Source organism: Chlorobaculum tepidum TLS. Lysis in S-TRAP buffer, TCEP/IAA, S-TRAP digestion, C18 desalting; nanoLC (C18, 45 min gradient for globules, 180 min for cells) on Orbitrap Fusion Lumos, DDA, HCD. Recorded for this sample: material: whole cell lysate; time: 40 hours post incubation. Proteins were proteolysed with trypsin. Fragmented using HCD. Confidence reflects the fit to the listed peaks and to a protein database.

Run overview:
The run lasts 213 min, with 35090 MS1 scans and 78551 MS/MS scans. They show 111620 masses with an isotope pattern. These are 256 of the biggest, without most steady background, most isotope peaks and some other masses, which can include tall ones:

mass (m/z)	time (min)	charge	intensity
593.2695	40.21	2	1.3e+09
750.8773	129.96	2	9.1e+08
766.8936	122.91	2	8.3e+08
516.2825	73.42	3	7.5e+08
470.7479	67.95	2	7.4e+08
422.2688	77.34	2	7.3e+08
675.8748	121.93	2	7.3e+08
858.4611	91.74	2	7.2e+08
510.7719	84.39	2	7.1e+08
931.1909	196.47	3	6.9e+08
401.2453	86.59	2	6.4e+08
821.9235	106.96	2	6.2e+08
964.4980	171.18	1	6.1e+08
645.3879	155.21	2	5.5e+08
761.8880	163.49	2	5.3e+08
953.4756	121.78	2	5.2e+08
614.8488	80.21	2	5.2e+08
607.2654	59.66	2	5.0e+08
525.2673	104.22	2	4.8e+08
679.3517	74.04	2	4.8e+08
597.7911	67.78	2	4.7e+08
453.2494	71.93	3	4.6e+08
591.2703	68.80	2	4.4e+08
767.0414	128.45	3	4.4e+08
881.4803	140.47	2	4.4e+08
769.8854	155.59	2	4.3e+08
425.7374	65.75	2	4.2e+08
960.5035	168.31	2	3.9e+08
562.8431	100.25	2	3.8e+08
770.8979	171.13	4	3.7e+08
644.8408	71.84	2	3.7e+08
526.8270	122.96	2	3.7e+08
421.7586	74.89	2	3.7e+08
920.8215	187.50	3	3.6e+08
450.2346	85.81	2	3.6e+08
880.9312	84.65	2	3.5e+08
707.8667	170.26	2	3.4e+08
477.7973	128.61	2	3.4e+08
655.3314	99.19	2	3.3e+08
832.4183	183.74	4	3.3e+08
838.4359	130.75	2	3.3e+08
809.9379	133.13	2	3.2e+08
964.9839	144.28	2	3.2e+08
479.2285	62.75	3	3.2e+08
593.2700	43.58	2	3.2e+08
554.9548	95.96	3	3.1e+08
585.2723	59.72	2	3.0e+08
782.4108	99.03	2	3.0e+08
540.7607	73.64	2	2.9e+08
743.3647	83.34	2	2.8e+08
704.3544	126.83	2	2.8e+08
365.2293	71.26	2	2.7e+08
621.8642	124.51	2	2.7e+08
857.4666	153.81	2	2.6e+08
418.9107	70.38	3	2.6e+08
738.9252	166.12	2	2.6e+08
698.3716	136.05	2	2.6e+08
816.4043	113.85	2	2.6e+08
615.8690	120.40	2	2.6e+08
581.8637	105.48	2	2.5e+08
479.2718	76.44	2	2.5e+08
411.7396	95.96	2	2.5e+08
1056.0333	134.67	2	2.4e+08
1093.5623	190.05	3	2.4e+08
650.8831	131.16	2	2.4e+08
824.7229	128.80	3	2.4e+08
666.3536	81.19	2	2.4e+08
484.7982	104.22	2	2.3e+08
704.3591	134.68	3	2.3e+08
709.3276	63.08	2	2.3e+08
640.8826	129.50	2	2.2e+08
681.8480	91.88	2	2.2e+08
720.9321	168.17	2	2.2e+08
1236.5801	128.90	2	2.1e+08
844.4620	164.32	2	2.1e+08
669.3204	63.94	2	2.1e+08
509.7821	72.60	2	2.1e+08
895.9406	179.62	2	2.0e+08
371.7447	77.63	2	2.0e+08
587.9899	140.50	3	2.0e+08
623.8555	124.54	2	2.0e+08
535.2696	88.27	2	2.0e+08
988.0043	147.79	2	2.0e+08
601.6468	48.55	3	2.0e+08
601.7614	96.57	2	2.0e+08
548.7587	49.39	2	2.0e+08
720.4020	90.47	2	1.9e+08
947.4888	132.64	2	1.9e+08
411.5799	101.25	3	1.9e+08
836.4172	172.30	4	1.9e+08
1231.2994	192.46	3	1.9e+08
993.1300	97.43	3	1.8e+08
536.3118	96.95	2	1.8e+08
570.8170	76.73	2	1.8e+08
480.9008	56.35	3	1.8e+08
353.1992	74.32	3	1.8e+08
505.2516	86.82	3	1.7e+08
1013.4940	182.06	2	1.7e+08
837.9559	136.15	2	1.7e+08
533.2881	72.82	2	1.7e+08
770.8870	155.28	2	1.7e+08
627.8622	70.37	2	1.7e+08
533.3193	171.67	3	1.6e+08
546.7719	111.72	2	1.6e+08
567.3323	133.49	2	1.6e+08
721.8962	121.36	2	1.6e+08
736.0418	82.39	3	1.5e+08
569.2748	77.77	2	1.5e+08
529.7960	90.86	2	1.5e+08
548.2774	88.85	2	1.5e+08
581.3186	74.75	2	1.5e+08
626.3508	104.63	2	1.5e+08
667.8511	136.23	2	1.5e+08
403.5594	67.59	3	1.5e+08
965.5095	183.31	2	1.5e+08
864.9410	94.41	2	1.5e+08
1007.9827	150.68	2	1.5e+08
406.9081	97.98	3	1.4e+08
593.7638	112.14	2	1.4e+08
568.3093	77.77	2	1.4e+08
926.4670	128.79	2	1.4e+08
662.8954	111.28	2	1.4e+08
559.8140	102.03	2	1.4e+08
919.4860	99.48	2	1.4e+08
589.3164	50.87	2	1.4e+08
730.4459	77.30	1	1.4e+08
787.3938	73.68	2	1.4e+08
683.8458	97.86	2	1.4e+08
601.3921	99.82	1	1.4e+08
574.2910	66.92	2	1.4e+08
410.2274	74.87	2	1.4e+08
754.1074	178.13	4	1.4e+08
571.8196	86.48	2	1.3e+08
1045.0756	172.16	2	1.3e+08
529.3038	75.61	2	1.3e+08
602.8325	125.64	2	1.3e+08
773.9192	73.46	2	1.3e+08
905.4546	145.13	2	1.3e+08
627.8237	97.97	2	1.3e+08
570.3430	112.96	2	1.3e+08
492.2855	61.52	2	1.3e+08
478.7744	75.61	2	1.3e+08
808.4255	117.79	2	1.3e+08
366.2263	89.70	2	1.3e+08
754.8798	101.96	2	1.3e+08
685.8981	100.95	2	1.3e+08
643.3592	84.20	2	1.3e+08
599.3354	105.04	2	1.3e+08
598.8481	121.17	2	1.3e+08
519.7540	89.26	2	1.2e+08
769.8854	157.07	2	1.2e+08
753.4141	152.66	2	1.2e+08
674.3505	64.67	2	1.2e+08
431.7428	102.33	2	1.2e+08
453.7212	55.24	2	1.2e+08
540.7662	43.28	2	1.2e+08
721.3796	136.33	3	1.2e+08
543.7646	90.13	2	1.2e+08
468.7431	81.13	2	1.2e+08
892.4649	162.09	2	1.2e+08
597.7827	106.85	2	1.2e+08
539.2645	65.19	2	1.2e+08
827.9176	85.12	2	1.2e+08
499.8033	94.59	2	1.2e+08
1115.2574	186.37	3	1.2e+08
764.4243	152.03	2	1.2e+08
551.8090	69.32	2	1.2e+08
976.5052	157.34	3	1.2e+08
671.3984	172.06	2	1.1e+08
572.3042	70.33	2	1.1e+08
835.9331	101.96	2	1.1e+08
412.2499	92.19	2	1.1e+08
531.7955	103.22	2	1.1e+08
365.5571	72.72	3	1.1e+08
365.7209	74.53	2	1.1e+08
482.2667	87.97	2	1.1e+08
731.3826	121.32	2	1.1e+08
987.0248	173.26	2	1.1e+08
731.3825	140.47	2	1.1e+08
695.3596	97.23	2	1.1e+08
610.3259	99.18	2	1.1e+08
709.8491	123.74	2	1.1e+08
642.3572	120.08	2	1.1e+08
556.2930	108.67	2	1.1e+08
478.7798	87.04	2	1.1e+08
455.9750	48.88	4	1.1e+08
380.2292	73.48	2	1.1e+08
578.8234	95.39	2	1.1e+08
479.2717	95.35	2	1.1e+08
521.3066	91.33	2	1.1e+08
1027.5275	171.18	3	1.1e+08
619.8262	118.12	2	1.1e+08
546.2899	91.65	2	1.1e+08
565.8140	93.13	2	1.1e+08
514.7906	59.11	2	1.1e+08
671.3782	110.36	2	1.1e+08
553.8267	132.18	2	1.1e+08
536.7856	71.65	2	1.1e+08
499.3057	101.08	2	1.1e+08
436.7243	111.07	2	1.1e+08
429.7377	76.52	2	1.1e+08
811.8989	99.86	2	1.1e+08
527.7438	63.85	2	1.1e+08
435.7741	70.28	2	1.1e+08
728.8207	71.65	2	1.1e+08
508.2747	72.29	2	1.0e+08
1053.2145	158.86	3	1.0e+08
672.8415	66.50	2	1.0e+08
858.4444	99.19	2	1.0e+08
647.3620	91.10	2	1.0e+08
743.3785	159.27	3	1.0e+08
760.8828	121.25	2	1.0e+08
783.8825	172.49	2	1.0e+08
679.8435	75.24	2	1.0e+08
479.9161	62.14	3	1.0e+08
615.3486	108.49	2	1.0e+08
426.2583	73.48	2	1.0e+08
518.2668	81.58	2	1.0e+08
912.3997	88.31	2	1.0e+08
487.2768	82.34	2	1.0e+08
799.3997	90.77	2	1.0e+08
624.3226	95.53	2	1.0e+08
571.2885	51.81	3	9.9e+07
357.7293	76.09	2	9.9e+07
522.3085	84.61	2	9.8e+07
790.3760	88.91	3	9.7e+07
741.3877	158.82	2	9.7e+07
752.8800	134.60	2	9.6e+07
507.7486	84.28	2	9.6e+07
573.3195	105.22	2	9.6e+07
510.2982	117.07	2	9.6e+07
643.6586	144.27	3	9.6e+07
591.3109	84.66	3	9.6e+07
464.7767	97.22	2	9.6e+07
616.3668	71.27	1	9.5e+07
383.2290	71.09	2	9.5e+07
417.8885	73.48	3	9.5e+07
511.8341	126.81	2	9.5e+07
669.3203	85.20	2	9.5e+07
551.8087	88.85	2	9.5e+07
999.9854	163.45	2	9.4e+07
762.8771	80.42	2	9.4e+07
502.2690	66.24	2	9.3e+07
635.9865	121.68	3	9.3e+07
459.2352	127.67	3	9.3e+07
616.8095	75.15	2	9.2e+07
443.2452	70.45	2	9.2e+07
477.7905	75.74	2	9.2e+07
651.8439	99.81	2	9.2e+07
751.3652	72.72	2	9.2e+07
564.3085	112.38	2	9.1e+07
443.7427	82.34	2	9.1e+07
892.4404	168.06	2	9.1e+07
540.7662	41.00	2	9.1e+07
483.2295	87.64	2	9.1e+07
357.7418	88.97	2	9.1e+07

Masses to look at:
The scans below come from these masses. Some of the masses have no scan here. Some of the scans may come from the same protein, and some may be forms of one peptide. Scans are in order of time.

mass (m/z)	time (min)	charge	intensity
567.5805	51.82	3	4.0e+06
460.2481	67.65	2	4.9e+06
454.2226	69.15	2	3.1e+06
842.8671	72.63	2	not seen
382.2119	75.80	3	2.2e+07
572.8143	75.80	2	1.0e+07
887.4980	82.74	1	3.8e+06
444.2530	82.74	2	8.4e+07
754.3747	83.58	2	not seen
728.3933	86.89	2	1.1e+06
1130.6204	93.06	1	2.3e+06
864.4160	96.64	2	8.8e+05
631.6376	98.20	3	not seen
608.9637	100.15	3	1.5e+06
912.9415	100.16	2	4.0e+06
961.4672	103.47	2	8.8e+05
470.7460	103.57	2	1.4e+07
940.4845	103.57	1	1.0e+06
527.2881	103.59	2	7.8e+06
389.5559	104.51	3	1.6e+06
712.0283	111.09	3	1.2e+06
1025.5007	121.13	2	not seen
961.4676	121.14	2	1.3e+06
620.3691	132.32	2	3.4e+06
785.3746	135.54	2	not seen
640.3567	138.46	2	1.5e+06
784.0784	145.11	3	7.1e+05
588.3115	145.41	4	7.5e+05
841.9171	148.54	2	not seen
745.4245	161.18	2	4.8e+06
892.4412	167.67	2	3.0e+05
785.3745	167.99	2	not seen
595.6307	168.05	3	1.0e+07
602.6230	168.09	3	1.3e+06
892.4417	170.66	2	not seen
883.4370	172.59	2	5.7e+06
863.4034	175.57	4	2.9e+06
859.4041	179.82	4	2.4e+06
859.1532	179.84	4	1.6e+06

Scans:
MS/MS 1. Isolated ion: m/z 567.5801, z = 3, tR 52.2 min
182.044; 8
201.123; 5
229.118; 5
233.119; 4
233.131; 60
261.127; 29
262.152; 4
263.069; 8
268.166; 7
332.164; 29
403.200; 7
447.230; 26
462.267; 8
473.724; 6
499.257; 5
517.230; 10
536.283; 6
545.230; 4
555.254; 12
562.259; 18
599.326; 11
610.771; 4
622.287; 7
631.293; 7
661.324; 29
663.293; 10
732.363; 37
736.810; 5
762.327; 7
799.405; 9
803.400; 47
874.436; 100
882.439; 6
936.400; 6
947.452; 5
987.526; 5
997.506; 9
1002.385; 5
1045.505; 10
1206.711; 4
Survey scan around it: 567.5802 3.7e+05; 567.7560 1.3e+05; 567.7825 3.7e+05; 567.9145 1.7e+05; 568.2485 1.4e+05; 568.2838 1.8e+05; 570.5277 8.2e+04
Assignments: 201.123: a2; 229.118: b2; 262.152: y2; 462.267: y4; 473.724: y8 2+; 555.254: y9 2+; 599.326: y5; 610.771: y10-H2O 2+; 631.293: y11-CH4SO 2+; 663.293: y11 2+; 736.810: y12 2+; 799.405: y7; 882.439: y8-CH4SO; 1045.505: y9-CH4SO
Plausible peptides:
1. IDM(+15.99)SEYM(+15.99)EAHTVSR	0.90
Protein: Probable chaperone protein ClpB 1 (clpB1, Q8KG79)
Probable second peptide in the scan: M(+15.99)IAAAVDGGASR (2+), giving 261.127: b2; 332.164: b3; 403.200: b4; 447.230: y5; 562.259: y6; 661.324: y7; 732.363: y8; 803.400: y9; 874.436: y10; 987.526: y11

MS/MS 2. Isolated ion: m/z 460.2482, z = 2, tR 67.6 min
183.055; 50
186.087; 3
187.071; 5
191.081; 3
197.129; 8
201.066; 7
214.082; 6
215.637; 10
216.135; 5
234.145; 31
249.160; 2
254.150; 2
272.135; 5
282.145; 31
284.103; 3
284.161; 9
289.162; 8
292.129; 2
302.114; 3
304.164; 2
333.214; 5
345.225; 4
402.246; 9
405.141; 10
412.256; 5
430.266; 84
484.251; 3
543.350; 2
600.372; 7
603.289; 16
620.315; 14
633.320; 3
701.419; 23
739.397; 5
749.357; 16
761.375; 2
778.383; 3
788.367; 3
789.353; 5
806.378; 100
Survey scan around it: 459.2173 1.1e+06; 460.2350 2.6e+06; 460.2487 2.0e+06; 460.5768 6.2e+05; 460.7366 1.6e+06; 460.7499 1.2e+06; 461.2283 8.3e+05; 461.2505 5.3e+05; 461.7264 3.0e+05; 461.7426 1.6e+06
Assignments: 191.081: a1; 215.637: y4 2+; 216.135: y2-H2O; 234.145: y2; 284.161: int(PVS); 292.129: a2; 302.114: b2-H2O; 333.214: y3; 412.256: y4-H2O; 430.266: y4; 543.350: y5; 600.372: y6; 701.419: y7
Plausible peptides:
1. W(+31.99)TGIPVSK	0.90
Protein: Probable chaperone protein ClpB 1 (clpB1, Q8KG79)

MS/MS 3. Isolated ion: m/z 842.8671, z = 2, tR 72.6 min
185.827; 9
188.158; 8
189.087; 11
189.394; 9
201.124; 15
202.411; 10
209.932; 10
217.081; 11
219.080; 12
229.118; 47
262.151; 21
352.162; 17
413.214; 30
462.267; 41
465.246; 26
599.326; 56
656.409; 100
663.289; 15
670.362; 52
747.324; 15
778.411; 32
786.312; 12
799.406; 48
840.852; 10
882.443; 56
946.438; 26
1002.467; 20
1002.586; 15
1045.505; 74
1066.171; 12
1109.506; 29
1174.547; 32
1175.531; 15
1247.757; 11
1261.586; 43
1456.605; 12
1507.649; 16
Compared with scan 1, the neutral mass is about 16.00 Da lighter. Recurring here: that scan's b2, y2, y4, y5, y7 and y11 2+.
Assignments: 201.124: a2; 229.118: b2; 262.151: y2; 462.267: y4; 599.326: y5; 663.289: y11 2+; 670.362: y6; 799.406: y7; 882.443: y8-CH4SO; 946.438: y8; 1045.505: y9-CH4SO; 1109.506: y9; 1174.547: y10-CH4SO; 1261.586: y11-CH4SO; 1456.605: y12; 1507.649: y13-CH4SO
Plausible peptides:
1. IDMSEYM(+15.99)EAHTVSR	0.99
Protein: Probable chaperone protein ClpB 1 (clpB1, Q8KG79)

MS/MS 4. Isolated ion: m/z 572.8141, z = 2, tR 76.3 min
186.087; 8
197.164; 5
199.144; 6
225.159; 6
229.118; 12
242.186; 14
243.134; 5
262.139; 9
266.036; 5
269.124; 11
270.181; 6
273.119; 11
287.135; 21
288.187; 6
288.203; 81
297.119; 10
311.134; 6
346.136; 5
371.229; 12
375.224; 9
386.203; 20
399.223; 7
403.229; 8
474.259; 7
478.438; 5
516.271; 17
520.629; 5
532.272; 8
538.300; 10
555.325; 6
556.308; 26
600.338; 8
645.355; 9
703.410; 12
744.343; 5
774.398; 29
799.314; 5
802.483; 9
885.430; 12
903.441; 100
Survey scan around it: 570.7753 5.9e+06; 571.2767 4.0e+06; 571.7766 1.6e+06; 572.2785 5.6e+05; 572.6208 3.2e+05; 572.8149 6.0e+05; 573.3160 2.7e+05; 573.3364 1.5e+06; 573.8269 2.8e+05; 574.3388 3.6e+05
Assignments: 225.159: b2-NH3; 229.118: int(DL); 242.186: b2; 243.134: int(EL); 288.203: y2; 371.229: b3; 386.203: y3-NH3; 403.229: y3; 516.271: y8 2+; 532.272: y4; 645.355: y5; 774.398: y6; 885.430: y7-H2O; 903.441: y7
Plausible peptides:
1. LKEELEDLR	0.99
Protein: Probable chaperone protein ClpB 1 (clpB1, Q8KG79)

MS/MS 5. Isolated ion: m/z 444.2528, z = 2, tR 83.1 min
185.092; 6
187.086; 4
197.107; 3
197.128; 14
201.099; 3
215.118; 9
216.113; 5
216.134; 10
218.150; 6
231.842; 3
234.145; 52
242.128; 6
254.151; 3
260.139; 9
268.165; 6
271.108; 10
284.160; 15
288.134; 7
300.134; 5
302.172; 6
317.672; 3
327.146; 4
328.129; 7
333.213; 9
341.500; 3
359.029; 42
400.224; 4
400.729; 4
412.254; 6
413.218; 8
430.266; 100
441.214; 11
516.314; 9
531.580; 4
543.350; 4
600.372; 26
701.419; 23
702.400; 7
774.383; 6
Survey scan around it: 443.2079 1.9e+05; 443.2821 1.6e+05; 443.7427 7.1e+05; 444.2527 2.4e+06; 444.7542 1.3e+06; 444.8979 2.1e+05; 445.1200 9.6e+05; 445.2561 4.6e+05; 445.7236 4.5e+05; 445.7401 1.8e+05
Relative to scan 2, this peptide measures about 31.99 Da lighter. The peaks in common include scan 2's y2, y3, y4, y5, y6 and y7.
Assignments: 197.128: int(PV); 216.134: y2-H2O; 234.145: y2; 260.139: a2; 268.165: int(GIP); 284.160: int(PVS); 288.134: b2; 327.146: b3-H2O; 333.213: y3; 412.254: y4-H2O; 430.266: y4; 543.350: y5; 600.372: y6; 701.419: y7
Plausible peptides:
1. WTGIPVSK	0.99
Protein: Probable chaperone protein ClpB 1 (clpB1, Q8KG79)

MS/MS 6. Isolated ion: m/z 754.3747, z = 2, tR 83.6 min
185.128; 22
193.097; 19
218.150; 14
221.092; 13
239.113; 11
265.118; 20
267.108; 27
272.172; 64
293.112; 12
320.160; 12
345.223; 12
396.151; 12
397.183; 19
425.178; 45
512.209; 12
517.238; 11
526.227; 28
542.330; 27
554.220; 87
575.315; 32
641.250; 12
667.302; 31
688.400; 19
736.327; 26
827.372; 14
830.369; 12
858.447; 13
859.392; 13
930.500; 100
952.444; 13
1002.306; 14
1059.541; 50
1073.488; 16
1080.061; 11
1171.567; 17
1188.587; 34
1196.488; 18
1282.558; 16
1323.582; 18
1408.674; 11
Assignments: 320.160: b3; 345.223: y3; 575.315: y5; 688.400: y6; 930.500: y9; 1059.541: y10; 1171.567: y11-NH3; 1188.587: y11; 1408.674: y13
Plausible peptides:
1. VGYEEGGQLTEAVR	0.99
Protein: Probable chaperone protein ClpB 1 (clpB1, Q8KG79)

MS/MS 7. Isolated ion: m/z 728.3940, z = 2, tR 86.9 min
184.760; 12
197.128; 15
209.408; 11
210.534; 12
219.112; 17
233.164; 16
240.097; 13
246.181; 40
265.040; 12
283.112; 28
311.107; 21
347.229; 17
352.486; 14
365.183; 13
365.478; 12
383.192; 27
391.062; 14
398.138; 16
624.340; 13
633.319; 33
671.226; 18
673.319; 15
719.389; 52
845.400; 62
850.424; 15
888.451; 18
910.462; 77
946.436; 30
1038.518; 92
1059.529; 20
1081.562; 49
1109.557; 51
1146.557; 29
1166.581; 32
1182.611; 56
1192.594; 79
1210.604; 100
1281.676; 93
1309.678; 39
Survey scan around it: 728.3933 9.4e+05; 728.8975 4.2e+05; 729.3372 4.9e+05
Assignments: 197.128: a2; 246.181: y2; 347.229: y3; 365.183: b4-H2O; 383.192: b4; 719.389: prec-H2O 2+; 910.462: b8; 1038.518: b9; 1081.562: a10; 1109.557: b10; 1182.611: a11; 1192.594: b11-H2O; 1210.604: b11; 1281.676: a12; 1309.678: b12
Plausible peptides:
1. (-17.03)-QIASLREEQATVK	0.99
Protein: Probable chaperone protein ClpB 1 (clpB1, Q8KG79)
Probable second peptide in the scan: M(+15.99)YSLTPDSEIER (2+), giving 311.107: b2; 398.138: b3; 633.319: y5; 845.400: y7; 1059.529: y9; 1146.557: y10

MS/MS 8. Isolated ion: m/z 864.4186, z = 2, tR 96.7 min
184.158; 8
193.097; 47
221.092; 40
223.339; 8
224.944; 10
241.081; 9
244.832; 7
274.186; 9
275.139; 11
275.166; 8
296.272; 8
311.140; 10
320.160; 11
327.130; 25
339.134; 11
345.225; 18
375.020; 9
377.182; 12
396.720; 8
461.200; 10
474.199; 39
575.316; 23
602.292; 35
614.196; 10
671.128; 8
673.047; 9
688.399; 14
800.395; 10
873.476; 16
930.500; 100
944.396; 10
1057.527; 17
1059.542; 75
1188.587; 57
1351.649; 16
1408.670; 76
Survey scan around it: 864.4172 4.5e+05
Relative to scan 6, this peptide measures about 220.09 Da heavier. Recurring here: that scan's y3, y5, y6, y9, y10, y11 and y13.
Assignments: 193.097: a2; 221.092: b2; 274.186: y2; 320.160: b3; 345.225: y3; 377.182: b4; 575.316: y5; 688.399: y6; 873.476: y8; 930.500: y9; 1059.542: y10; 1188.587: y11; 1351.649: y12; 1408.670: y13
Plausible peptides:
1. GYVGYEEGGQLTEAVR	0.99
Protein: Probable chaperone protein ClpB 1 (clpB1, Q8KG79)

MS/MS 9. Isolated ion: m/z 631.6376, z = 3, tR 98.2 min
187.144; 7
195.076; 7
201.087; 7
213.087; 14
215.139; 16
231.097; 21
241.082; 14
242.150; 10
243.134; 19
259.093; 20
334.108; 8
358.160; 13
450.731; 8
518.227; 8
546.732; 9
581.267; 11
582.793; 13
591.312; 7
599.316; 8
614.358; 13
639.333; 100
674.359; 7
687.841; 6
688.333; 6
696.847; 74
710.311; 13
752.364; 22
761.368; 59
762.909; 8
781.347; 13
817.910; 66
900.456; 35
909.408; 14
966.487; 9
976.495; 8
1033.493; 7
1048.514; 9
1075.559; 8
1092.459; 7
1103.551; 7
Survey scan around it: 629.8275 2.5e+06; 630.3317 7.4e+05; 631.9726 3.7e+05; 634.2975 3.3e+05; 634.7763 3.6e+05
Assignments: 201.087: int(AE); 215.139: int(EL-CO); 231.097: a2; 241.082: b2-H2O; 243.134: int(EL); 259.093: b2; 358.160: int(LED); 581.267: y4; 582.793: y9 2+; 639.333: y10 2+; 687.841: y11-H2O 2+; 688.333: y11-NH3 2+; 696.847: y11 2+; 710.311: y5; 752.364: y12-H2O 2+; 761.368: y12 2+; 781.347: y6; 817.910: y13 2+; 909.408: y7; 966.487: b8-H2O
Plausible peptides:
1. EELEDLRVQAENYER	0.99
Protein: Probable chaperone protein ClpB 1 (clpB1, Q8KG79)

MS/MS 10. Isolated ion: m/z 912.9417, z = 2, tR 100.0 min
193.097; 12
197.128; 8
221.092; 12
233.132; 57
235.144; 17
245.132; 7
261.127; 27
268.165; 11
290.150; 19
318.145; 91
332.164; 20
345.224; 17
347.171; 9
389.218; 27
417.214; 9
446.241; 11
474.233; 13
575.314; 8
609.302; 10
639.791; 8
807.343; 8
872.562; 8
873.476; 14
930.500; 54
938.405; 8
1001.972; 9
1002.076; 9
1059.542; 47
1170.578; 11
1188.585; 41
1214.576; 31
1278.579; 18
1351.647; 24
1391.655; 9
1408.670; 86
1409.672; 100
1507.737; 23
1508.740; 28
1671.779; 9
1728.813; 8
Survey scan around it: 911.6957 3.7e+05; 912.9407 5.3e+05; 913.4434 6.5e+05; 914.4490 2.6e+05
Relative to scan 8, the neutral mass is about 97.05 Da heavier. Recurring here: that scan's y3, y5, y8, y9, y10, y11, y12 and y13. Moved by the same mass: that scan's b2 to 318.145 (b3 here), b3 to 417.214 (b4 here), b4 to 474.233 (b5 here).
Assignments: 193.097: int(GY-CO); 221.092: int(GY); 290.150: a3; 318.145: b3; 345.224: y3; 389.218: a4; 417.214: b4; 446.241: a5; 474.233: b5; 575.314: y5; 873.476: y8; 930.500: y9; 1059.542: y10; 1170.578: y11-H2O; 1188.585: y11; 1351.647: y12; 1391.655: y13-NH3; 1408.670: y13; 1409.672: y13 isotope; 1507.737: y14; 1508.740: y14 isotope
Plausible peptides:
1. PGYVGYEEGGQLTEAVR	0.99
Protein: Probable chaperone protein ClpB 1 (clpB1, Q8KG79)

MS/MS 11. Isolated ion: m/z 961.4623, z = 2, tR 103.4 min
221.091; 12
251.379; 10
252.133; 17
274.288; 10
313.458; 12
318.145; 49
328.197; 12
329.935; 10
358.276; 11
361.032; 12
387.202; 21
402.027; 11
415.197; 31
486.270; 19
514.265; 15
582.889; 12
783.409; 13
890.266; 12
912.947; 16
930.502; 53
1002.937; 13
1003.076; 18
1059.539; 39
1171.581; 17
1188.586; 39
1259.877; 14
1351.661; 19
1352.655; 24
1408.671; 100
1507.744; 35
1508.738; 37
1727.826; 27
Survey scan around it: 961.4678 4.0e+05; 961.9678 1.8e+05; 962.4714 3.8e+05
Against scan 10, this peptide measures about 97.04 Da heavier. The peaks in common include scan 10's y9, y10, y11, y12, y13 and y14. Shifted by that mass: that scan's b3 to 415.197 (b4 here), b4 to 514.265 (b5 here).
Assignments: 221.091: int(GY); 252.133: b3; 318.145: int(PGY); 328.197: y3-NH3; 387.202: a4; 415.197: b4; 486.270: a5; 514.265: b5; 912.947: y17 2+; 930.502: y9; 1059.539: y10; 1171.581: y11-NH3; 1188.586: y11; 1351.661: y12; 1352.655: y12 isotope; 1408.671: y13; 1507.744: y14; 1508.738: y14 isotope; 1727.826: y16
Plausible peptides:
1. PPGYVGYEEGGQLTEAVR	0.90
Protein: Probable chaperone protein ClpB 1 (clpB1, Q8KG79)

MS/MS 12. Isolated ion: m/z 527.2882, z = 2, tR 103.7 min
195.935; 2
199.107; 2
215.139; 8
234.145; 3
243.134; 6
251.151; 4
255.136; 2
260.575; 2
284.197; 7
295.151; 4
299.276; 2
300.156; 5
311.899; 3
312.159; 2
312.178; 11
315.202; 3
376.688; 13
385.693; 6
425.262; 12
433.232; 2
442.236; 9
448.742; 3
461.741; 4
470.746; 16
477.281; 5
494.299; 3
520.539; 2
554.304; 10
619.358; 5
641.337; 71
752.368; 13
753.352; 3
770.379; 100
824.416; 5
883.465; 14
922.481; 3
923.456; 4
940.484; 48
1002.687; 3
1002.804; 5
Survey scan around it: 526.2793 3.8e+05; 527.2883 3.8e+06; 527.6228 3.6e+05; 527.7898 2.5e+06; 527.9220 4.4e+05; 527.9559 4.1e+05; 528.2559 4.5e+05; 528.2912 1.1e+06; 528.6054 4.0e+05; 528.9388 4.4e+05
Assignments: 215.139: int(IE-CO); 243.134: int(IE); 251.151: int(LH); 284.197: b3; 295.151: y2-NH3; 300.156: int(GIE); 312.178: y2; 376.688: y6-H2O 2+; 385.693: y6 2+; 425.262: y3; 433.232: y7-H2O 2+; 442.236: y7 2+; 461.741: y8-H2O 2+; 470.746: y8 2+; 554.304: y4; 641.337: y5; 752.368: y6-H2O; 753.352: y6-NH3; 770.379: y6; 883.465: y7; 922.481: y8-H2O; 923.456: y8-NH3; 940.484: y8
Plausible peptides:
1. LGIESELHR	0.99
Protein: Probable chaperone protein ClpB 1 (clpB1, Q8KG79)

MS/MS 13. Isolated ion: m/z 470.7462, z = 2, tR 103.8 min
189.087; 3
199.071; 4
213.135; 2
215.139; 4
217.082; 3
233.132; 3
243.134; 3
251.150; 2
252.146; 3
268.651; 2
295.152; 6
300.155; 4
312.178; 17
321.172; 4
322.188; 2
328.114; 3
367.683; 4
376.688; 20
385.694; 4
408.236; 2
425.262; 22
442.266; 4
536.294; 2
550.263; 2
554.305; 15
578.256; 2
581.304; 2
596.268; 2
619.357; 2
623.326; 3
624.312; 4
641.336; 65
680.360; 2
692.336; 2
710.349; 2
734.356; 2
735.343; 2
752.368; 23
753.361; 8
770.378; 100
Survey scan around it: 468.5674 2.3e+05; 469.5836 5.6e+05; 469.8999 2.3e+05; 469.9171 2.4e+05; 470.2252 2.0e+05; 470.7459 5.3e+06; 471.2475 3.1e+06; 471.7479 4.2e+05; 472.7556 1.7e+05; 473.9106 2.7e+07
Against scan 12, this peptide measures about 113.08 Da lighter. The two peak together, so the shorter may have broken off the longer in the ion source. The peaks in common include scan 12's y2, y3, y4, y5, y6 and y6 2+.
Assignments: 189.087: int(ES-CO); 199.071: int(ES-H2O); 215.139: int(IE-CO); 217.082: int(ES); 243.134: int(IE); 251.150: int(LH); 268.651: y4-H2O 2+; 295.152: y2-NH3; 300.155: b3; 312.178: y2; 321.172: y5 2+; 376.688: y6-H2O 2+; 385.694: y6 2+; 408.236: y3-NH3; 425.262: y3; 536.294: y4-H2O; 554.305: y4; 623.326: y5-H2O; 624.312: y5-NH3; 641.336: y5; 752.368: y6-H2O; 770.378: y6
Plausible peptides:
1. GIESELHR	0.99
Protein: Probable chaperone protein ClpB 1 (clpB1, Q8KG79)

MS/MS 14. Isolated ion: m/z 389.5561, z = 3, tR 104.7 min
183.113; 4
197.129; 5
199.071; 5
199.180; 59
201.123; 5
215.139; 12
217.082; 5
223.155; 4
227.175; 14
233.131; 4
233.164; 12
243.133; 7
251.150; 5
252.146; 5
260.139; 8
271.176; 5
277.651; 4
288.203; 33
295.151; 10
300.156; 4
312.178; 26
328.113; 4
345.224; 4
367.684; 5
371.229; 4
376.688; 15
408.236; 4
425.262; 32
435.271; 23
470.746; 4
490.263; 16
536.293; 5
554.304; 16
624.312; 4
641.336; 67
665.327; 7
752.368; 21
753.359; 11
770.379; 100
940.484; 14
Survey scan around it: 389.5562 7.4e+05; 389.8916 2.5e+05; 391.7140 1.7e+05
Relative to scan 12, the neutral mass is about 113.08 Da heavier. Recurring here: scan 12's y2, y3, y4, y5, y6, y8 and y8 2+.
Assignments: 199.071: int(ES-H2O); 199.180: a2; 215.139: int(IE-CO); 217.082: int(ES); 223.155: int(LH-CO); 227.175: b2; 243.133: int(IE); 251.150: int(LH); 295.151: y2-NH3; 300.156: int(GIE); 312.178: y2; 376.688: y6-H2O 2+; 408.236: y3-NH3; 425.262: y3; 470.746: y8 2+; 536.293: y4-H2O; 554.304: y4; 624.312: y5-NH3; 641.336: y5; 752.368: y6-H2O; 753.359: y6-NH3; 770.379: y6; 940.484: y8
Plausible peptides:
1. LLGIESELHR	0.99
Protein: Probable chaperone protein ClpB 1 (clpB1, Q8KG79)

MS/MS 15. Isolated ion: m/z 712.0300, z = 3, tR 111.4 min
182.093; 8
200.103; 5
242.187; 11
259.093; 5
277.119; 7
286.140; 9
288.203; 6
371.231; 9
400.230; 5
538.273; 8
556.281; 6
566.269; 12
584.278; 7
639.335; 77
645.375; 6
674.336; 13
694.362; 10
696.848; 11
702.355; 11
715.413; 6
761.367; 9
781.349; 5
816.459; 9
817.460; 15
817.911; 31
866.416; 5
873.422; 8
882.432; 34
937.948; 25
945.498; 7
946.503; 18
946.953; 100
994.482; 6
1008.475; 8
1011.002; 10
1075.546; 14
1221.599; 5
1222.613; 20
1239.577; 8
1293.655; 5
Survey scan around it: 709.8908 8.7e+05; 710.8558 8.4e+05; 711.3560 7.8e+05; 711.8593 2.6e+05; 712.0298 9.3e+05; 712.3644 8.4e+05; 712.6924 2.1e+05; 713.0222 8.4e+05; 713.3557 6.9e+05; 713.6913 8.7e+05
Relative to scan 9, the neutral mass is about 241.18 Da heavier. Shared peaks include scan 9's y6, y10 2+, y11 2+, y12 2+ and y13 2+.
Assignments: 200.103: int(QA); 242.187: b2; 259.093: int(EE); 371.231: b3; 639.335: y10 2+; 674.336: y16 3+; 696.848: y11 2+; 761.367: y12 2+; 781.349: y6; 817.911: y13 2+; 873.422: y14-H2O 2+; 882.432: y14 2+; 937.948: y15-H2O 2+; 946.953: y15 2+; 1008.475: y8; 1011.002: y16 2+
Plausible peptides:
1. LKEELEDLRVQAENYER	0.99
Protein: Probable chaperone protein ClpB 1 (clpB1, Q8KG79)

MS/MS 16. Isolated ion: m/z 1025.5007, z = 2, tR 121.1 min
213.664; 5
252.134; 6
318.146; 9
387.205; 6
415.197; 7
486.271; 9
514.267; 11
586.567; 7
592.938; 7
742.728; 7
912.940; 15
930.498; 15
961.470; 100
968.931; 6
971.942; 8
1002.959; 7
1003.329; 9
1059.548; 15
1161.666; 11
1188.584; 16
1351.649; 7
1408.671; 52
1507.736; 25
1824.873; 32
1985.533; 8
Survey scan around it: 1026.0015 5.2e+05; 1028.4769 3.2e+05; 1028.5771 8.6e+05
Compared with scan 11, this peptide measures about 128.08 Da heavier. The peaks in common include scan 11's y9, y10, y11, y12, y13, y14 and y17 2+.
Assignments: 252.134: int(PPG); 318.146: int(PGY); 415.197: int(PPGY); 514.267: int(PPGYV); 912.940: y17 2+; 930.498: y9; 961.470: y18 2+; 1059.548: y10; 1188.584: y11; 1351.649: y12; 1408.671: y13; 1507.736: y14; 1824.873: y17
Plausible peptides:
1. GAPPGYVGYEEGGQLTEAVR	0.90
Protein: Probable chaperone protein ClpB 1 (clpB1, Q8KG79)

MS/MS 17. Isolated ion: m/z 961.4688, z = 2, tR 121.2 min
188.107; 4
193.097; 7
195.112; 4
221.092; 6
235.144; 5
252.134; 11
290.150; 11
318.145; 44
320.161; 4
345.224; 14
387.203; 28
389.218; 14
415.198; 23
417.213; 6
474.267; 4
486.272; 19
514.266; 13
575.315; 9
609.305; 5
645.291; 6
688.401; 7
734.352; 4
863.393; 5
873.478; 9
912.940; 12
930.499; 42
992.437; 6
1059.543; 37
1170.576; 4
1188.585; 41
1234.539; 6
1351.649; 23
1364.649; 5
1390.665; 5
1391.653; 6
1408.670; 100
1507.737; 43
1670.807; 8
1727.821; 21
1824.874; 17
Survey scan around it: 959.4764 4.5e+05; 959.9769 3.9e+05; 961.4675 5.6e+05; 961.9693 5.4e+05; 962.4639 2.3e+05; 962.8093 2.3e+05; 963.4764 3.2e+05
Same precursor as scan 11, but 18 min later. Shared peaks include that scan's y9, y10, y11, y12, y13, y14, y16 and y17 2+.
Assignments: 193.097: int(GY-CO); 195.112: b2; 221.092: int(GY); 252.134: b3; 318.145: int(PGY); 320.161: int(GYV); 345.224: y3; 387.203: a4; 415.198: b4; 417.213: int(PGYV); 474.267: y4; 486.272: a5; 514.266: b5; 575.315: y5; 688.401: y6; 734.352: b7; 863.393: b8; 873.478: y8; 912.940: y17 2+; 930.499: y9; 992.437: b9; 1059.543: y10; 1170.576: y11-H2O; 1188.585: y11; 1234.539: b12; 1351.649: y12; 1390.665: y13-H2O; 1391.653: y13-NH3; 1408.670: y13; 1507.737: y14; 1670.807: y15; 1727.821: y16; 1824.874: y17
Plausible peptides:
1. PPGYVGYEEGGQLTEAVR	0.99
Protein: Probable chaperone protein ClpB 1 (clpB1, Q8KG79)

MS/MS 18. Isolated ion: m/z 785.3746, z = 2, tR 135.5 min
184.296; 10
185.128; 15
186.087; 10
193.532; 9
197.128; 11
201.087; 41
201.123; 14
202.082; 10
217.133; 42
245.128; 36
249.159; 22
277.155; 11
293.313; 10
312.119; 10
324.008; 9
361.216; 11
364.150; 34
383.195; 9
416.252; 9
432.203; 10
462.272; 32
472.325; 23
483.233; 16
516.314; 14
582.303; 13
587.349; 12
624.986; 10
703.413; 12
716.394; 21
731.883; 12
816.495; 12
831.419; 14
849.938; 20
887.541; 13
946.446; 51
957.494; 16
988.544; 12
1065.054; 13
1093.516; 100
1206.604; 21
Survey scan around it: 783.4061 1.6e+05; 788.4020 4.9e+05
Assignments: 185.128: int(AL); 201.087: b2; 249.159: int(YL-CO); 277.155: int(YL); 364.150: b3; 472.325: y4; 587.349: y5; 716.394: y6; 831.419: y7; 946.446: y8; 1093.516: y9; 1206.604: y10
Plausible peptides:
1. AEYLFDDEDALIR	0.99
Protein: Probable chaperone protein ClpB 1 (clpB1, Q8KG79)

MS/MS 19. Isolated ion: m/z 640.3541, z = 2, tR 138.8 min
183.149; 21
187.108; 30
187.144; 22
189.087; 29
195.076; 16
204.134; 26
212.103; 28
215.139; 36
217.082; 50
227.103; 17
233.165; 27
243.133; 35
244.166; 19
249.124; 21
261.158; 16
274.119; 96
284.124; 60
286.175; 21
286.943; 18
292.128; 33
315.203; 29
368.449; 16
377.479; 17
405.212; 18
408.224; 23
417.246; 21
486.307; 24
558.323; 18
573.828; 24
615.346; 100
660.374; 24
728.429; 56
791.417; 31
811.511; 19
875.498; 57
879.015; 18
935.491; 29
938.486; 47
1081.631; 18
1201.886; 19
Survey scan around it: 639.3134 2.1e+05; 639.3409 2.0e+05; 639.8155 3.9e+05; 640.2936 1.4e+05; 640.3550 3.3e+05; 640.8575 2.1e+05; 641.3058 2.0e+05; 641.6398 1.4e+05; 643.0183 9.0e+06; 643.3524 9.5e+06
Assignments: 187.108: y2-NH3; 204.134: y2; 274.119: b3-H2O; 286.175: y3-NH3; 292.128: b3; 405.212: b4; 408.224: int(FIF); 558.323: y6; 615.346: y7; 728.429: y8; 875.498: y9
Plausible peptides:
1. GSFIFLGPTGVGK	0.99
Protein: Probable chaperone protein ClpB 1 (clpB1, Q8KG79)

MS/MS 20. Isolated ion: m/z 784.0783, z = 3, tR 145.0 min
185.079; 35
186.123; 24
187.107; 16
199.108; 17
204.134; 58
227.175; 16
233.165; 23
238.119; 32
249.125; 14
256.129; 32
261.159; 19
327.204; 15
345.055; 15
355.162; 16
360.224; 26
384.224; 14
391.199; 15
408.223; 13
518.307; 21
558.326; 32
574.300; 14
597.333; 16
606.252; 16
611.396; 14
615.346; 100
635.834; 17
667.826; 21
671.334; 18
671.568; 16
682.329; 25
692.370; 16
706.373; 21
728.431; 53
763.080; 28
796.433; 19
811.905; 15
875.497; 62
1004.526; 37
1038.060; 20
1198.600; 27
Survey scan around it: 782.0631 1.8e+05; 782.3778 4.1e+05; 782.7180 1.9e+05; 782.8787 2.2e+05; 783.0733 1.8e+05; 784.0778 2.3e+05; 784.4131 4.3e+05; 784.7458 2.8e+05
Relative to scan 19, this peptide measures about 1070.52 Da heavier. Recurring here: scan 19's y2, y6, y7, y8 and y9.
Assignments: 186.123: y2-H2O; 187.107: y2-NH3; 204.134: y2; 238.119: int(GPT-H2O); 256.129: int(GPT); 360.224: y4; 558.326: y6; 597.333: y7-H2O; 615.346: y7; 728.431: y8; 811.905: b15 2+; 875.497: y9; 1038.060: y20 2+
Plausible peptides:
1. AGM(+15.99)GDEKRPIGSFIFLGPTGVGK	0.90
Protein: Probable chaperone protein ClpB 1 (clpB1, Q8KG79)

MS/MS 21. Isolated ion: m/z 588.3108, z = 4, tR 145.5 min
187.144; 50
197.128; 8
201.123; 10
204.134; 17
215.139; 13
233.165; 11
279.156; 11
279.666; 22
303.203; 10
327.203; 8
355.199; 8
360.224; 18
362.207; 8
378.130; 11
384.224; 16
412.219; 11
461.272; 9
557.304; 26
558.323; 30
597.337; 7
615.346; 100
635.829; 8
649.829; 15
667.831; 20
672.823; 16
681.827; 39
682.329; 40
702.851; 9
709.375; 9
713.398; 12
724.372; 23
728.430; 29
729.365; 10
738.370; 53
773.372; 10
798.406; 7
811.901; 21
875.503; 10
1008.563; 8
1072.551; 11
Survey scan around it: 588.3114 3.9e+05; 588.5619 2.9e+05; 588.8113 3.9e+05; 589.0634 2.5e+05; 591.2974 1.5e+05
The same neutral mass as scan 20, in a different charge state. Recurring here: that scan's b15 2+, y2, y4, y6, y7, y8 and y9.
Assignments: 204.134: y2; 279.666: y6 2+; 303.203: y3; 355.199: int(PIGS); 360.224: y4; 412.219: int(PTGVG); 461.272: y5; 558.323: y6; 597.337: y7-H2O; 615.346: y7; 672.823: b13-H2O 2+; 681.827: b13 2+; 682.329: b13 2+ isotope; 728.430: y8; 729.365: b14-H2O 2+; 738.370: b14 2+; 811.901: b15 2+; 875.503: y9
Plausible peptides:
1. AGM(+15.99)GDEKRPIGSFIFLGPTGVGK	0.90
Protein: Probable chaperone protein ClpB 1 (clpB1, Q8KG79)

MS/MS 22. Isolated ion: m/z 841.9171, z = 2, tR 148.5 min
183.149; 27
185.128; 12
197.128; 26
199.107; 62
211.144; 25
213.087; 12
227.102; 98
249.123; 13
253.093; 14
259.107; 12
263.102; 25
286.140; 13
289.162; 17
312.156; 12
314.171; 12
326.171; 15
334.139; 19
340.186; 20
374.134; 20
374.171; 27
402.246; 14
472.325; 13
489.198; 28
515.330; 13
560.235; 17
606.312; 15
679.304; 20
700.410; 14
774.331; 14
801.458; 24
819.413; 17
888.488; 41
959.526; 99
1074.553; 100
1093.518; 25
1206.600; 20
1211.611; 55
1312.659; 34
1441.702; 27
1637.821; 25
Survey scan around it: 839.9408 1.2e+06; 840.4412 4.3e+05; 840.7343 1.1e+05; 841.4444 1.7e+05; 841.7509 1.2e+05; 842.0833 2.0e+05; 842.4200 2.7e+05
Against scan 18, this peptide measures about 113.09 Da heavier. Shared peaks include scan 18's y4, y9 and y10. Moved by the same mass: that scan's b2 to 314.171 (b3 here).
Assignments: 185.128: b2; 314.171: b3; 472.325: y4; 1093.518: y9; 1206.600: y10
Plausible peptides:
1. LAEYLFDDEDALIR	0.85
2. other	0.15
Protein: Probable chaperone protein ClpB 1 (clpB1, Q8KG79)

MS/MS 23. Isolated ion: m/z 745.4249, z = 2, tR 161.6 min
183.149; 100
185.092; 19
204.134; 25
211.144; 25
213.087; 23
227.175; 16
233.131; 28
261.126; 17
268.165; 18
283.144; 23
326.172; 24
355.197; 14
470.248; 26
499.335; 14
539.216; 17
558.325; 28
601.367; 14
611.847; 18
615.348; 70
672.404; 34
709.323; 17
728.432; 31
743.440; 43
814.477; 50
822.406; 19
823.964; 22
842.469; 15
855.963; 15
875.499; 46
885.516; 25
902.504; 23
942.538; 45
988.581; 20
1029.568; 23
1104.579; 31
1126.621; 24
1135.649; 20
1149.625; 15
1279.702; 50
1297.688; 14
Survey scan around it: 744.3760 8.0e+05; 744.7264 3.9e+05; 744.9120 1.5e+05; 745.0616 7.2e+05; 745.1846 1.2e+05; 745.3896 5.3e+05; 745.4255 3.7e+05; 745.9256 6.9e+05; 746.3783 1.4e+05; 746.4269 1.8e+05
Compared with scan 19, this peptide measures about 210.14 Da heavier. Recurring here: scan 19's y2, y6 and y8. Moved by the same mass: that scan's b4 to 615.348 (b6 here).
Assignments: 183.149: a2; 204.134: y2; 211.144: b2; 268.165: b3; 355.197: b4; 558.325: y6; 611.847: y12 2+; 615.348: b6; 728.432: y8; 875.499: b8; 988.581: y10; 1029.568: b10; 1135.649: y11; 1279.702: y13
Plausible peptides:
1. PIGSFIFLGPTGVGK	0.99
Protein: Probable chaperone protein ClpB 1 (clpB1, Q8KG79)

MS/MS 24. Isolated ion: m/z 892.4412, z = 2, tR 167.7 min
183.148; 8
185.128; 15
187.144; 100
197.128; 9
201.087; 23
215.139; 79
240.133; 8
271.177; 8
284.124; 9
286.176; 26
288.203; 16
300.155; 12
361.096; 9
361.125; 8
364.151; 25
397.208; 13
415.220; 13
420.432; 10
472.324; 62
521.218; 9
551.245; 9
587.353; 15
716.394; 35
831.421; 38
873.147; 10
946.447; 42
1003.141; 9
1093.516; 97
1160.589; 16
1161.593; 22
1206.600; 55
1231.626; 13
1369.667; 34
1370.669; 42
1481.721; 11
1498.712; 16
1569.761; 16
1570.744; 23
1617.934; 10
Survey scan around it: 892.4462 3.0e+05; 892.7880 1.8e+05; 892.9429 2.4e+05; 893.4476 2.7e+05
Relative to scan 22, the neutral mass is about 101.05 Da heavier. Shared peaks include that scan's y4, y9 and y10. Shifted by that mass: that scan's b2 to 286.176 (b3 here), b3 to 415.220 (b4 here).
Assignments: 185.128: int(LA); 187.144: a2; 197.128: b2-H2O; 201.087: int(AE); 215.139: b2; 271.177: y2-NH3; 286.176: b3; 288.203: y2; 300.155: int(DAL); 364.151: int(AEY); 397.208: b4-H2O; 415.220: b4; 472.324: y4; 587.353: y5; 716.394: y6; 831.421: y7; 946.447: y8; 1093.516: y9; 1206.600: y10; 1369.667: y11; 1370.669: y11 isotope; 1498.712: y12
Plausible peptides:
1. TLAEYLFDDEDALIR	0.99
Protein: Probable chaperone protein ClpB 1 (clpB1, Q8KG79)

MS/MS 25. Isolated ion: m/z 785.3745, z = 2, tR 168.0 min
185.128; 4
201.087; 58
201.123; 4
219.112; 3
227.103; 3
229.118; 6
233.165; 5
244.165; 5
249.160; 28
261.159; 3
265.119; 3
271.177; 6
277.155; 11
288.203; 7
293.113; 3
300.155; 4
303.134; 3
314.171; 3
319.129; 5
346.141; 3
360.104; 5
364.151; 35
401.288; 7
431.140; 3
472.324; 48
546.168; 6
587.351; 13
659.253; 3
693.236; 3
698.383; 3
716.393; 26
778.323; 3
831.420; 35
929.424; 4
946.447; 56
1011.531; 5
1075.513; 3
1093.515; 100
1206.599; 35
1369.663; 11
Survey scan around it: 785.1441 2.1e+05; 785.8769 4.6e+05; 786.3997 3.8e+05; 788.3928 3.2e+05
The same precursor as scan 18, but 32 min later. Recurring here: that scan's b3, y4, y5, y6, y7, y8, y9 and y10.
Assignments: 185.128: int(AL); 201.087: b2; 233.165: int(LF-CO); 249.160: int(YL-CO); 261.159: int(LF); 265.119: int(EY-CO); 271.177: y2-NH3; 277.155: int(YL); 288.203: y2; 293.113: int(EY); 300.155: int(DAL); 346.141: b3-H2O; 360.104: int(DDE); 364.151: b3; 401.288: y3; 431.140: int(DEDA); 472.324: y4; 587.351: y5; 698.383: y6-H2O; 716.393: y6; 831.420: y7; 929.424: y8-NH3; 946.447: y8; 1075.513: y9-H2O; 1093.515: y9; 1206.599: y10; 1369.663: y11
Plausible peptides:
1. AEYLFDDEDALIR	0.99
Protein: Probable chaperone protein ClpB 1 (clpB1, Q8KG79)

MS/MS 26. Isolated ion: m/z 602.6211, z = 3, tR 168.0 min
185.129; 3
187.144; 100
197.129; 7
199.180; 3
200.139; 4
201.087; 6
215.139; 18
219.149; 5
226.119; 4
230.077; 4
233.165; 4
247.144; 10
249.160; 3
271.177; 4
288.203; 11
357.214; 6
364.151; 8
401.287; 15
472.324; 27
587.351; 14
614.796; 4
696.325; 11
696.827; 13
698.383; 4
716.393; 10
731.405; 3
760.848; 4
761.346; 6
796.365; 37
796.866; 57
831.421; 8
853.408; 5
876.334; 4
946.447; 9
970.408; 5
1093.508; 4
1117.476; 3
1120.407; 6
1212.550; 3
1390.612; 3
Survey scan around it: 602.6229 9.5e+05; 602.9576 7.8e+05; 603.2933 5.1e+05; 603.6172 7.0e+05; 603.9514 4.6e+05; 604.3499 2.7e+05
Assignments: -
Plausible peptides: no reliable match

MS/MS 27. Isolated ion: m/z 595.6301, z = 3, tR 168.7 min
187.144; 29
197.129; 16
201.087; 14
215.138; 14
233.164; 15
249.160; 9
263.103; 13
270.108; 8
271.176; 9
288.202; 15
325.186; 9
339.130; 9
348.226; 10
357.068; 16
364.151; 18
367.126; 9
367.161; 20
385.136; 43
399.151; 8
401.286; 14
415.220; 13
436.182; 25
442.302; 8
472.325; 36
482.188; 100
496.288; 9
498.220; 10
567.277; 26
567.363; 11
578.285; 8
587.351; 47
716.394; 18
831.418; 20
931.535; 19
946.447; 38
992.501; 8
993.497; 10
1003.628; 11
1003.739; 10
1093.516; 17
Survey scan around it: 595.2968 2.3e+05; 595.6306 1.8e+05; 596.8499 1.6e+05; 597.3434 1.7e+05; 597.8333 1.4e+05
Assignments: 187.144: a2; 197.129: b2-H2O; 215.138: b2; 271.176: y2-NH3; 288.202: y2; 364.151: int(AEY); 401.286: y3; 415.220: b4; 472.325: y4; 578.285: b5; 587.351: y5; 716.394: y6; 831.418: y7; 946.447: y8; 1093.516: y9
Plausible peptides:
1. TLAEYLFDDEDALIR as its M+1 isotope	0.99
Protein: Probable chaperone protein ClpB 1 (clpB1, Q8KG79)

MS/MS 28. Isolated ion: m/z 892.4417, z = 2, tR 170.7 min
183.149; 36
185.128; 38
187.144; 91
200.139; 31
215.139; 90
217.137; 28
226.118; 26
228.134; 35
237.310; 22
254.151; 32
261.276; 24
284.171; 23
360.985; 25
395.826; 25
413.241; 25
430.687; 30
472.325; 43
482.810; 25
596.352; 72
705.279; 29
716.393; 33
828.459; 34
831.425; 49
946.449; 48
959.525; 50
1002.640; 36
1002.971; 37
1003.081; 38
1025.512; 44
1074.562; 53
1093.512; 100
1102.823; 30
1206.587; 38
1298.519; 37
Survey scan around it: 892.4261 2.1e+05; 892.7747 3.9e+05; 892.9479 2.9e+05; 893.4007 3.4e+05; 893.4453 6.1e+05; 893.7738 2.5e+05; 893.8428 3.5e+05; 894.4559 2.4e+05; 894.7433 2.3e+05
The same precursor as scan 24, but 3 min later. Recurring here: scan 24's b2, y4, y6, y7, y8 and y9.
Assignments: 187.144: a2; 215.139: b2; 413.241: int(DALI); 472.325: y4; 716.393: y6; 831.425: y7; 946.449: y8; 1093.512: y9
Plausible peptides:
1. TLAEYLFDDEDALIR	0.99
Protein: Probable chaperone protein ClpB 1 (clpB1, Q8KG79)

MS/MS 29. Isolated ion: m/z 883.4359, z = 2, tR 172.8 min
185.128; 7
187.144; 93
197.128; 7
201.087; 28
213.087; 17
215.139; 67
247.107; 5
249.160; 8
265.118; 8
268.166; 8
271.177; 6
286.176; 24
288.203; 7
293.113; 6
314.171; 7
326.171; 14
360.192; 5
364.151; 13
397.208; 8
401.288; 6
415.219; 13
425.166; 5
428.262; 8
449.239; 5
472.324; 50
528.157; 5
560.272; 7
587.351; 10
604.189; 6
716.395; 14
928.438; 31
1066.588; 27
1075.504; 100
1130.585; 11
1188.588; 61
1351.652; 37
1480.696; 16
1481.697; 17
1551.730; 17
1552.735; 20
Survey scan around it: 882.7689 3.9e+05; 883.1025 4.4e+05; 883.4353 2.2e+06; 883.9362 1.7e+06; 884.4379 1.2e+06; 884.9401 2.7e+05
Assignments: 185.128: int(LA); 187.144: a2; 197.128: b2-H2O; 201.087: int(AE); 215.139: b2; 265.118: int(EY-CO); 268.166: b3-H2O; 271.177: y2-NH3; 286.176: b3; 288.203: y2; 293.113: int(EY); 314.171: int(LAE); 364.151: int(AEY); 397.208: b4-H2O; 401.288: y3; 415.219: b4; 472.324: y4; 560.272: b5-H2O; 587.351: y5; 716.395: y6; 928.438: y8; 1075.504: y9; 1188.588: y10; 1351.652: y11; 1480.696: y12; 1481.697: y12 isotope; 1551.730: y13; 1552.735: y13 isotope
Plausible peptides:
1. TLAEYLFD(-18.01)DEDALIR	0.45
2. TLAEYLFDD(-18.01)EDALIR	0.45
Too few site-determining ions to place the modification firmly.
Protein: Probable chaperone protein ClpB 1 (clpB1, Q8KG79)

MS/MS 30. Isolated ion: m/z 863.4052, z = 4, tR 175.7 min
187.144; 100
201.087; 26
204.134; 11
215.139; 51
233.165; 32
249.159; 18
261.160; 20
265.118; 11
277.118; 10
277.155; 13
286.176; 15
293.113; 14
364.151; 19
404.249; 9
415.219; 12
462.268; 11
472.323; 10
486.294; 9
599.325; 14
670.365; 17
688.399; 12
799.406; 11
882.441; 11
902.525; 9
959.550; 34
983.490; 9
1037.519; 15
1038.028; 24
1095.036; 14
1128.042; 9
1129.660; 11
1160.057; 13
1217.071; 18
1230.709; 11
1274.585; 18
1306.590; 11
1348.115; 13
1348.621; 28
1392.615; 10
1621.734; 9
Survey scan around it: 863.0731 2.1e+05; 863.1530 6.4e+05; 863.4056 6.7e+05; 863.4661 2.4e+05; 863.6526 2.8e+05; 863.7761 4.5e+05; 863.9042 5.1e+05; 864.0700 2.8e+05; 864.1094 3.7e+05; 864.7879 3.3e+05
Assignments: 187.144: a2; 215.139: b2; 286.176: b3; 364.151: int(AEY); 415.219: b4; 462.268: y4; 599.325: y5; 670.365: y6; 799.406: y7; 1274.585: y22-CH4SO 2+; 1306.590: y22 2+; 1392.615: y12-CH4SO
Plausible peptides:
1. TLAEYLFDDEDALIRIDM(+15.99)SEYMEAHTVSR as its M+1 isotope	0.45
2. TLAEYLFDDEDALIRIDMSEYM(+15.99)EAHTVSR as its M+1 isotope	0.45
Too few site-determining ions to place the modification firmly.
Protein: Probable chaperone protein ClpB 1 (clpB1, Q8KG79)

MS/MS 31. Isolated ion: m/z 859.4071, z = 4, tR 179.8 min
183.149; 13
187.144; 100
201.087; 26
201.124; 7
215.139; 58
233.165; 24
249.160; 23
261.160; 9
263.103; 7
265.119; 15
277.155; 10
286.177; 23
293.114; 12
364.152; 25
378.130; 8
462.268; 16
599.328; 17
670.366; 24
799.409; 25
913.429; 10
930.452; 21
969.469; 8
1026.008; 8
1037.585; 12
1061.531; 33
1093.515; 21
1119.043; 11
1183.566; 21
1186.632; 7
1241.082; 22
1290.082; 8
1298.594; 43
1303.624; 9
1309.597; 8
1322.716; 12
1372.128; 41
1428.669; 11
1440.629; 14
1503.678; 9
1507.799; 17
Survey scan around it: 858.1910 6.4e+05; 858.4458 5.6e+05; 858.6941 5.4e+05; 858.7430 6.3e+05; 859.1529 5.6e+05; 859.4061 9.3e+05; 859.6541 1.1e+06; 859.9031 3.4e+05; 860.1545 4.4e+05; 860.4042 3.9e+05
Assignments: 187.144: a2; 201.087: int(AE); 201.124: int(TV); 215.139: b2; 233.165: int(LF-CO); 249.160: int(YL-CO); 261.160: int(LF); 263.103: int(FD); 265.119: int(EY-CO); 277.155: int(YL); 286.177: b3; 293.114: int(EY); 364.152: int(AEY); 378.130: int(FDD); 462.268: y4; 599.328: y5; 670.366: y6; 799.409: y7; 913.429: y8-NH3; 930.452: y8; 969.469: y16 2+; 1026.008: y17 2+; 1061.531: y18 2+; 1093.515: y9; 1119.043: y19 2+; 1183.566: y20 2+; 1241.082: y21 2+; 1290.082: y22-NH3 2+; 1298.594: y22 2+; 1309.597: y11; 1372.128: y23 2+; 1428.669: y24 2+; 1440.629: y12
Plausible peptides:
1. TLAEYLFDDEDALIRIDMSEYMEAHTVSR as its M+1 isotope	0.99
Protein: Probable chaperone protein ClpB 1 (clpB1, Q8KG79)

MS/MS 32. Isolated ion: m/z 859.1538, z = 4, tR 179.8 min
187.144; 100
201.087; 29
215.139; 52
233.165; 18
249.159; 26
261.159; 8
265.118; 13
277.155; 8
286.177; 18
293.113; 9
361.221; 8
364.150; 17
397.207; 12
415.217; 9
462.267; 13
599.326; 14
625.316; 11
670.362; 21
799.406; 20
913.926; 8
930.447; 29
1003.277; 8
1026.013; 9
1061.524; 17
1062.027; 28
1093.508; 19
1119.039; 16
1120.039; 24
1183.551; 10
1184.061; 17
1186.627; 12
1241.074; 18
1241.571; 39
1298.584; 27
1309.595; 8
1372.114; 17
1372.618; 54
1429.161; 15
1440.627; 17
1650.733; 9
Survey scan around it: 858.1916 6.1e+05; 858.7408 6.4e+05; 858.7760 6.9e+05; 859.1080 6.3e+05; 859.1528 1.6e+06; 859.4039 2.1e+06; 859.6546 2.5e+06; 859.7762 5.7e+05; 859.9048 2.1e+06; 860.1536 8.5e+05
Relative to scan 24, this peptide measures about 1649.72 Da heavier. The peaks in common include that scan's b2, b3 and b4.
Assignments: 187.144: a2; 201.087: int(AE); 215.139: b2; 233.165: int(LF-CO); 249.159: int(YL-CO); 261.159: int(LF); 265.118: int(EY-CO); 277.155: int(YL); 286.177: b3; 293.113: int(EY); 361.221: y3; 364.150: int(AEY); 397.207: b4-H2O; 415.217: b4; 462.267: y4; 599.326: y5; 670.362: y6; 799.406: y7; 930.447: y8; 1026.013: y17 2+; 1061.524: y18 2+; 1062.027: y18 2+ isotope; 1093.508: y9; 1119.039: y19 2+; 1183.551: y20 2+; 1184.061: y20 2+ isotope; 1241.074: y21 2+; 1241.571: y21 2+ isotope; 1298.584: y22 2+; 1309.595: y11; 1372.114: y23 2+; 1372.618: y23 2+ isotope; 1440.627: y12; 1650.733: y14-H2O
Plausible peptides:
1. TLAEYLFDDEDALIRIDMSEYMEAHTVSR	0.99
Protein: Probable chaperone protein ClpB 1 (clpB1, Q8KG79)

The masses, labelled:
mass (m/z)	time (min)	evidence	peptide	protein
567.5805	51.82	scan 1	IDM(+15.99)SEYM(+15.99)EAHTVSR	clpB1
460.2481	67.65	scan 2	W(+31.99)TGIPVSK	clpB1
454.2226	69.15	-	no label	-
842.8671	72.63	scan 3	IDMSEYM(+15.99)EAHTVSR	clpB1
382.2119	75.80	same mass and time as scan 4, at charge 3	LKEELEDLR	clpB1
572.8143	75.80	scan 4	LKEELEDLR	clpB1
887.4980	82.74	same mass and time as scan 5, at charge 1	WTGIPVSK	clpB1
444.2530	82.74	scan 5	WTGIPVSK	clpB1
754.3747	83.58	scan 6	VGYEEGGQLTEAVR	clpB1
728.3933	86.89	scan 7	(-17.03)-QIASLREEQATVK	clpB1
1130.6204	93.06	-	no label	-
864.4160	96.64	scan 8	GYVGYEEGGQLTEAVR	clpB1
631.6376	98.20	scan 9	EELEDLRVQAENYER	clpB1
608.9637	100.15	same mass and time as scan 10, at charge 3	PGYVGYEEGGQLTEAVR	clpB1
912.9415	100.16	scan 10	PGYVGYEEGGQLTEAVR	clpB1
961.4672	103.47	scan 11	PPGYVGYEEGGQLTEAVR	clpB1
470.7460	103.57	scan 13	GIESELHR	clpB1
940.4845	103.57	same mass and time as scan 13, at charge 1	GIESELHR	clpB1
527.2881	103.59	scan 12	LGIESELHR	clpB1
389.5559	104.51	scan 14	LLGIESELHR	clpB1
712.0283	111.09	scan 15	LKEELEDLRVQAENYER	clpB1
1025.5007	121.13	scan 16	GAPPGYVGYEEGGQLTEAVR	clpB1
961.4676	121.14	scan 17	PPGYVGYEEGGQLTEAVR	clpB1
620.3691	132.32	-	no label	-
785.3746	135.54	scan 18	AEYLFDDEDALIR	clpB1
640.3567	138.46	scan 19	GSFIFLGPTGVGK	clpB1
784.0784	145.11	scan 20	AGM(+15.99)GDEKRPIGSFIFLGPTGVGK	clpB1
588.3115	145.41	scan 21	AGM(+15.99)GDEKRPIGSFIFLGPTGVGK	clpB1
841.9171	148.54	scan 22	LAEYLFDDEDALIR	clpB1
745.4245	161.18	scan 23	PIGSFIFLGPTGVGK	clpB1
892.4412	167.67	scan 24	TLAEYLFDDEDALIR	clpB1
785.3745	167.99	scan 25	AEYLFDDEDALIR	clpB1
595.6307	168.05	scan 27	TLAEYLFDDEDALIR as its M+1 isotope	clpB1
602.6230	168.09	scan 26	no label	-
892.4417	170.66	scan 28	TLAEYLFDDEDALIR	clpB1
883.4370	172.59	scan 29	TLAEYLFD(-18.01)DEDALIR (site uncertain)	clpB1
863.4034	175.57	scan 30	TLAEYLFDDEDALIRIDM(+15.99)SEYMEAHTVSR as its M+1 isotope (site uncertain)	clpB1
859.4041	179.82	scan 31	TLAEYLFDDEDALIRIDMSEYMEAHTVSR as its M+1 isotope	clpB1
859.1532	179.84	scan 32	TLAEYLFDDEDALIRIDMSEYMEAHTVSR	clpB1

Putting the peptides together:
- Scans 1, 2, 3, 4, 5, 6, 7, 8, 9, 10, 11, 12, 13, 14, 15, 16, 17, 18, 19, 20, 21, 22, 23, 24, 25, 27, 28, 29, 30, 31 and 32: 21 peptides of Probable chaperone protein ClpB 1 (clpB1, Q8KG79). These scans cover residues 16-28, 44-60, 116-123, 132-141, 162-184, 190-218 and 221-240 of its 438 residues.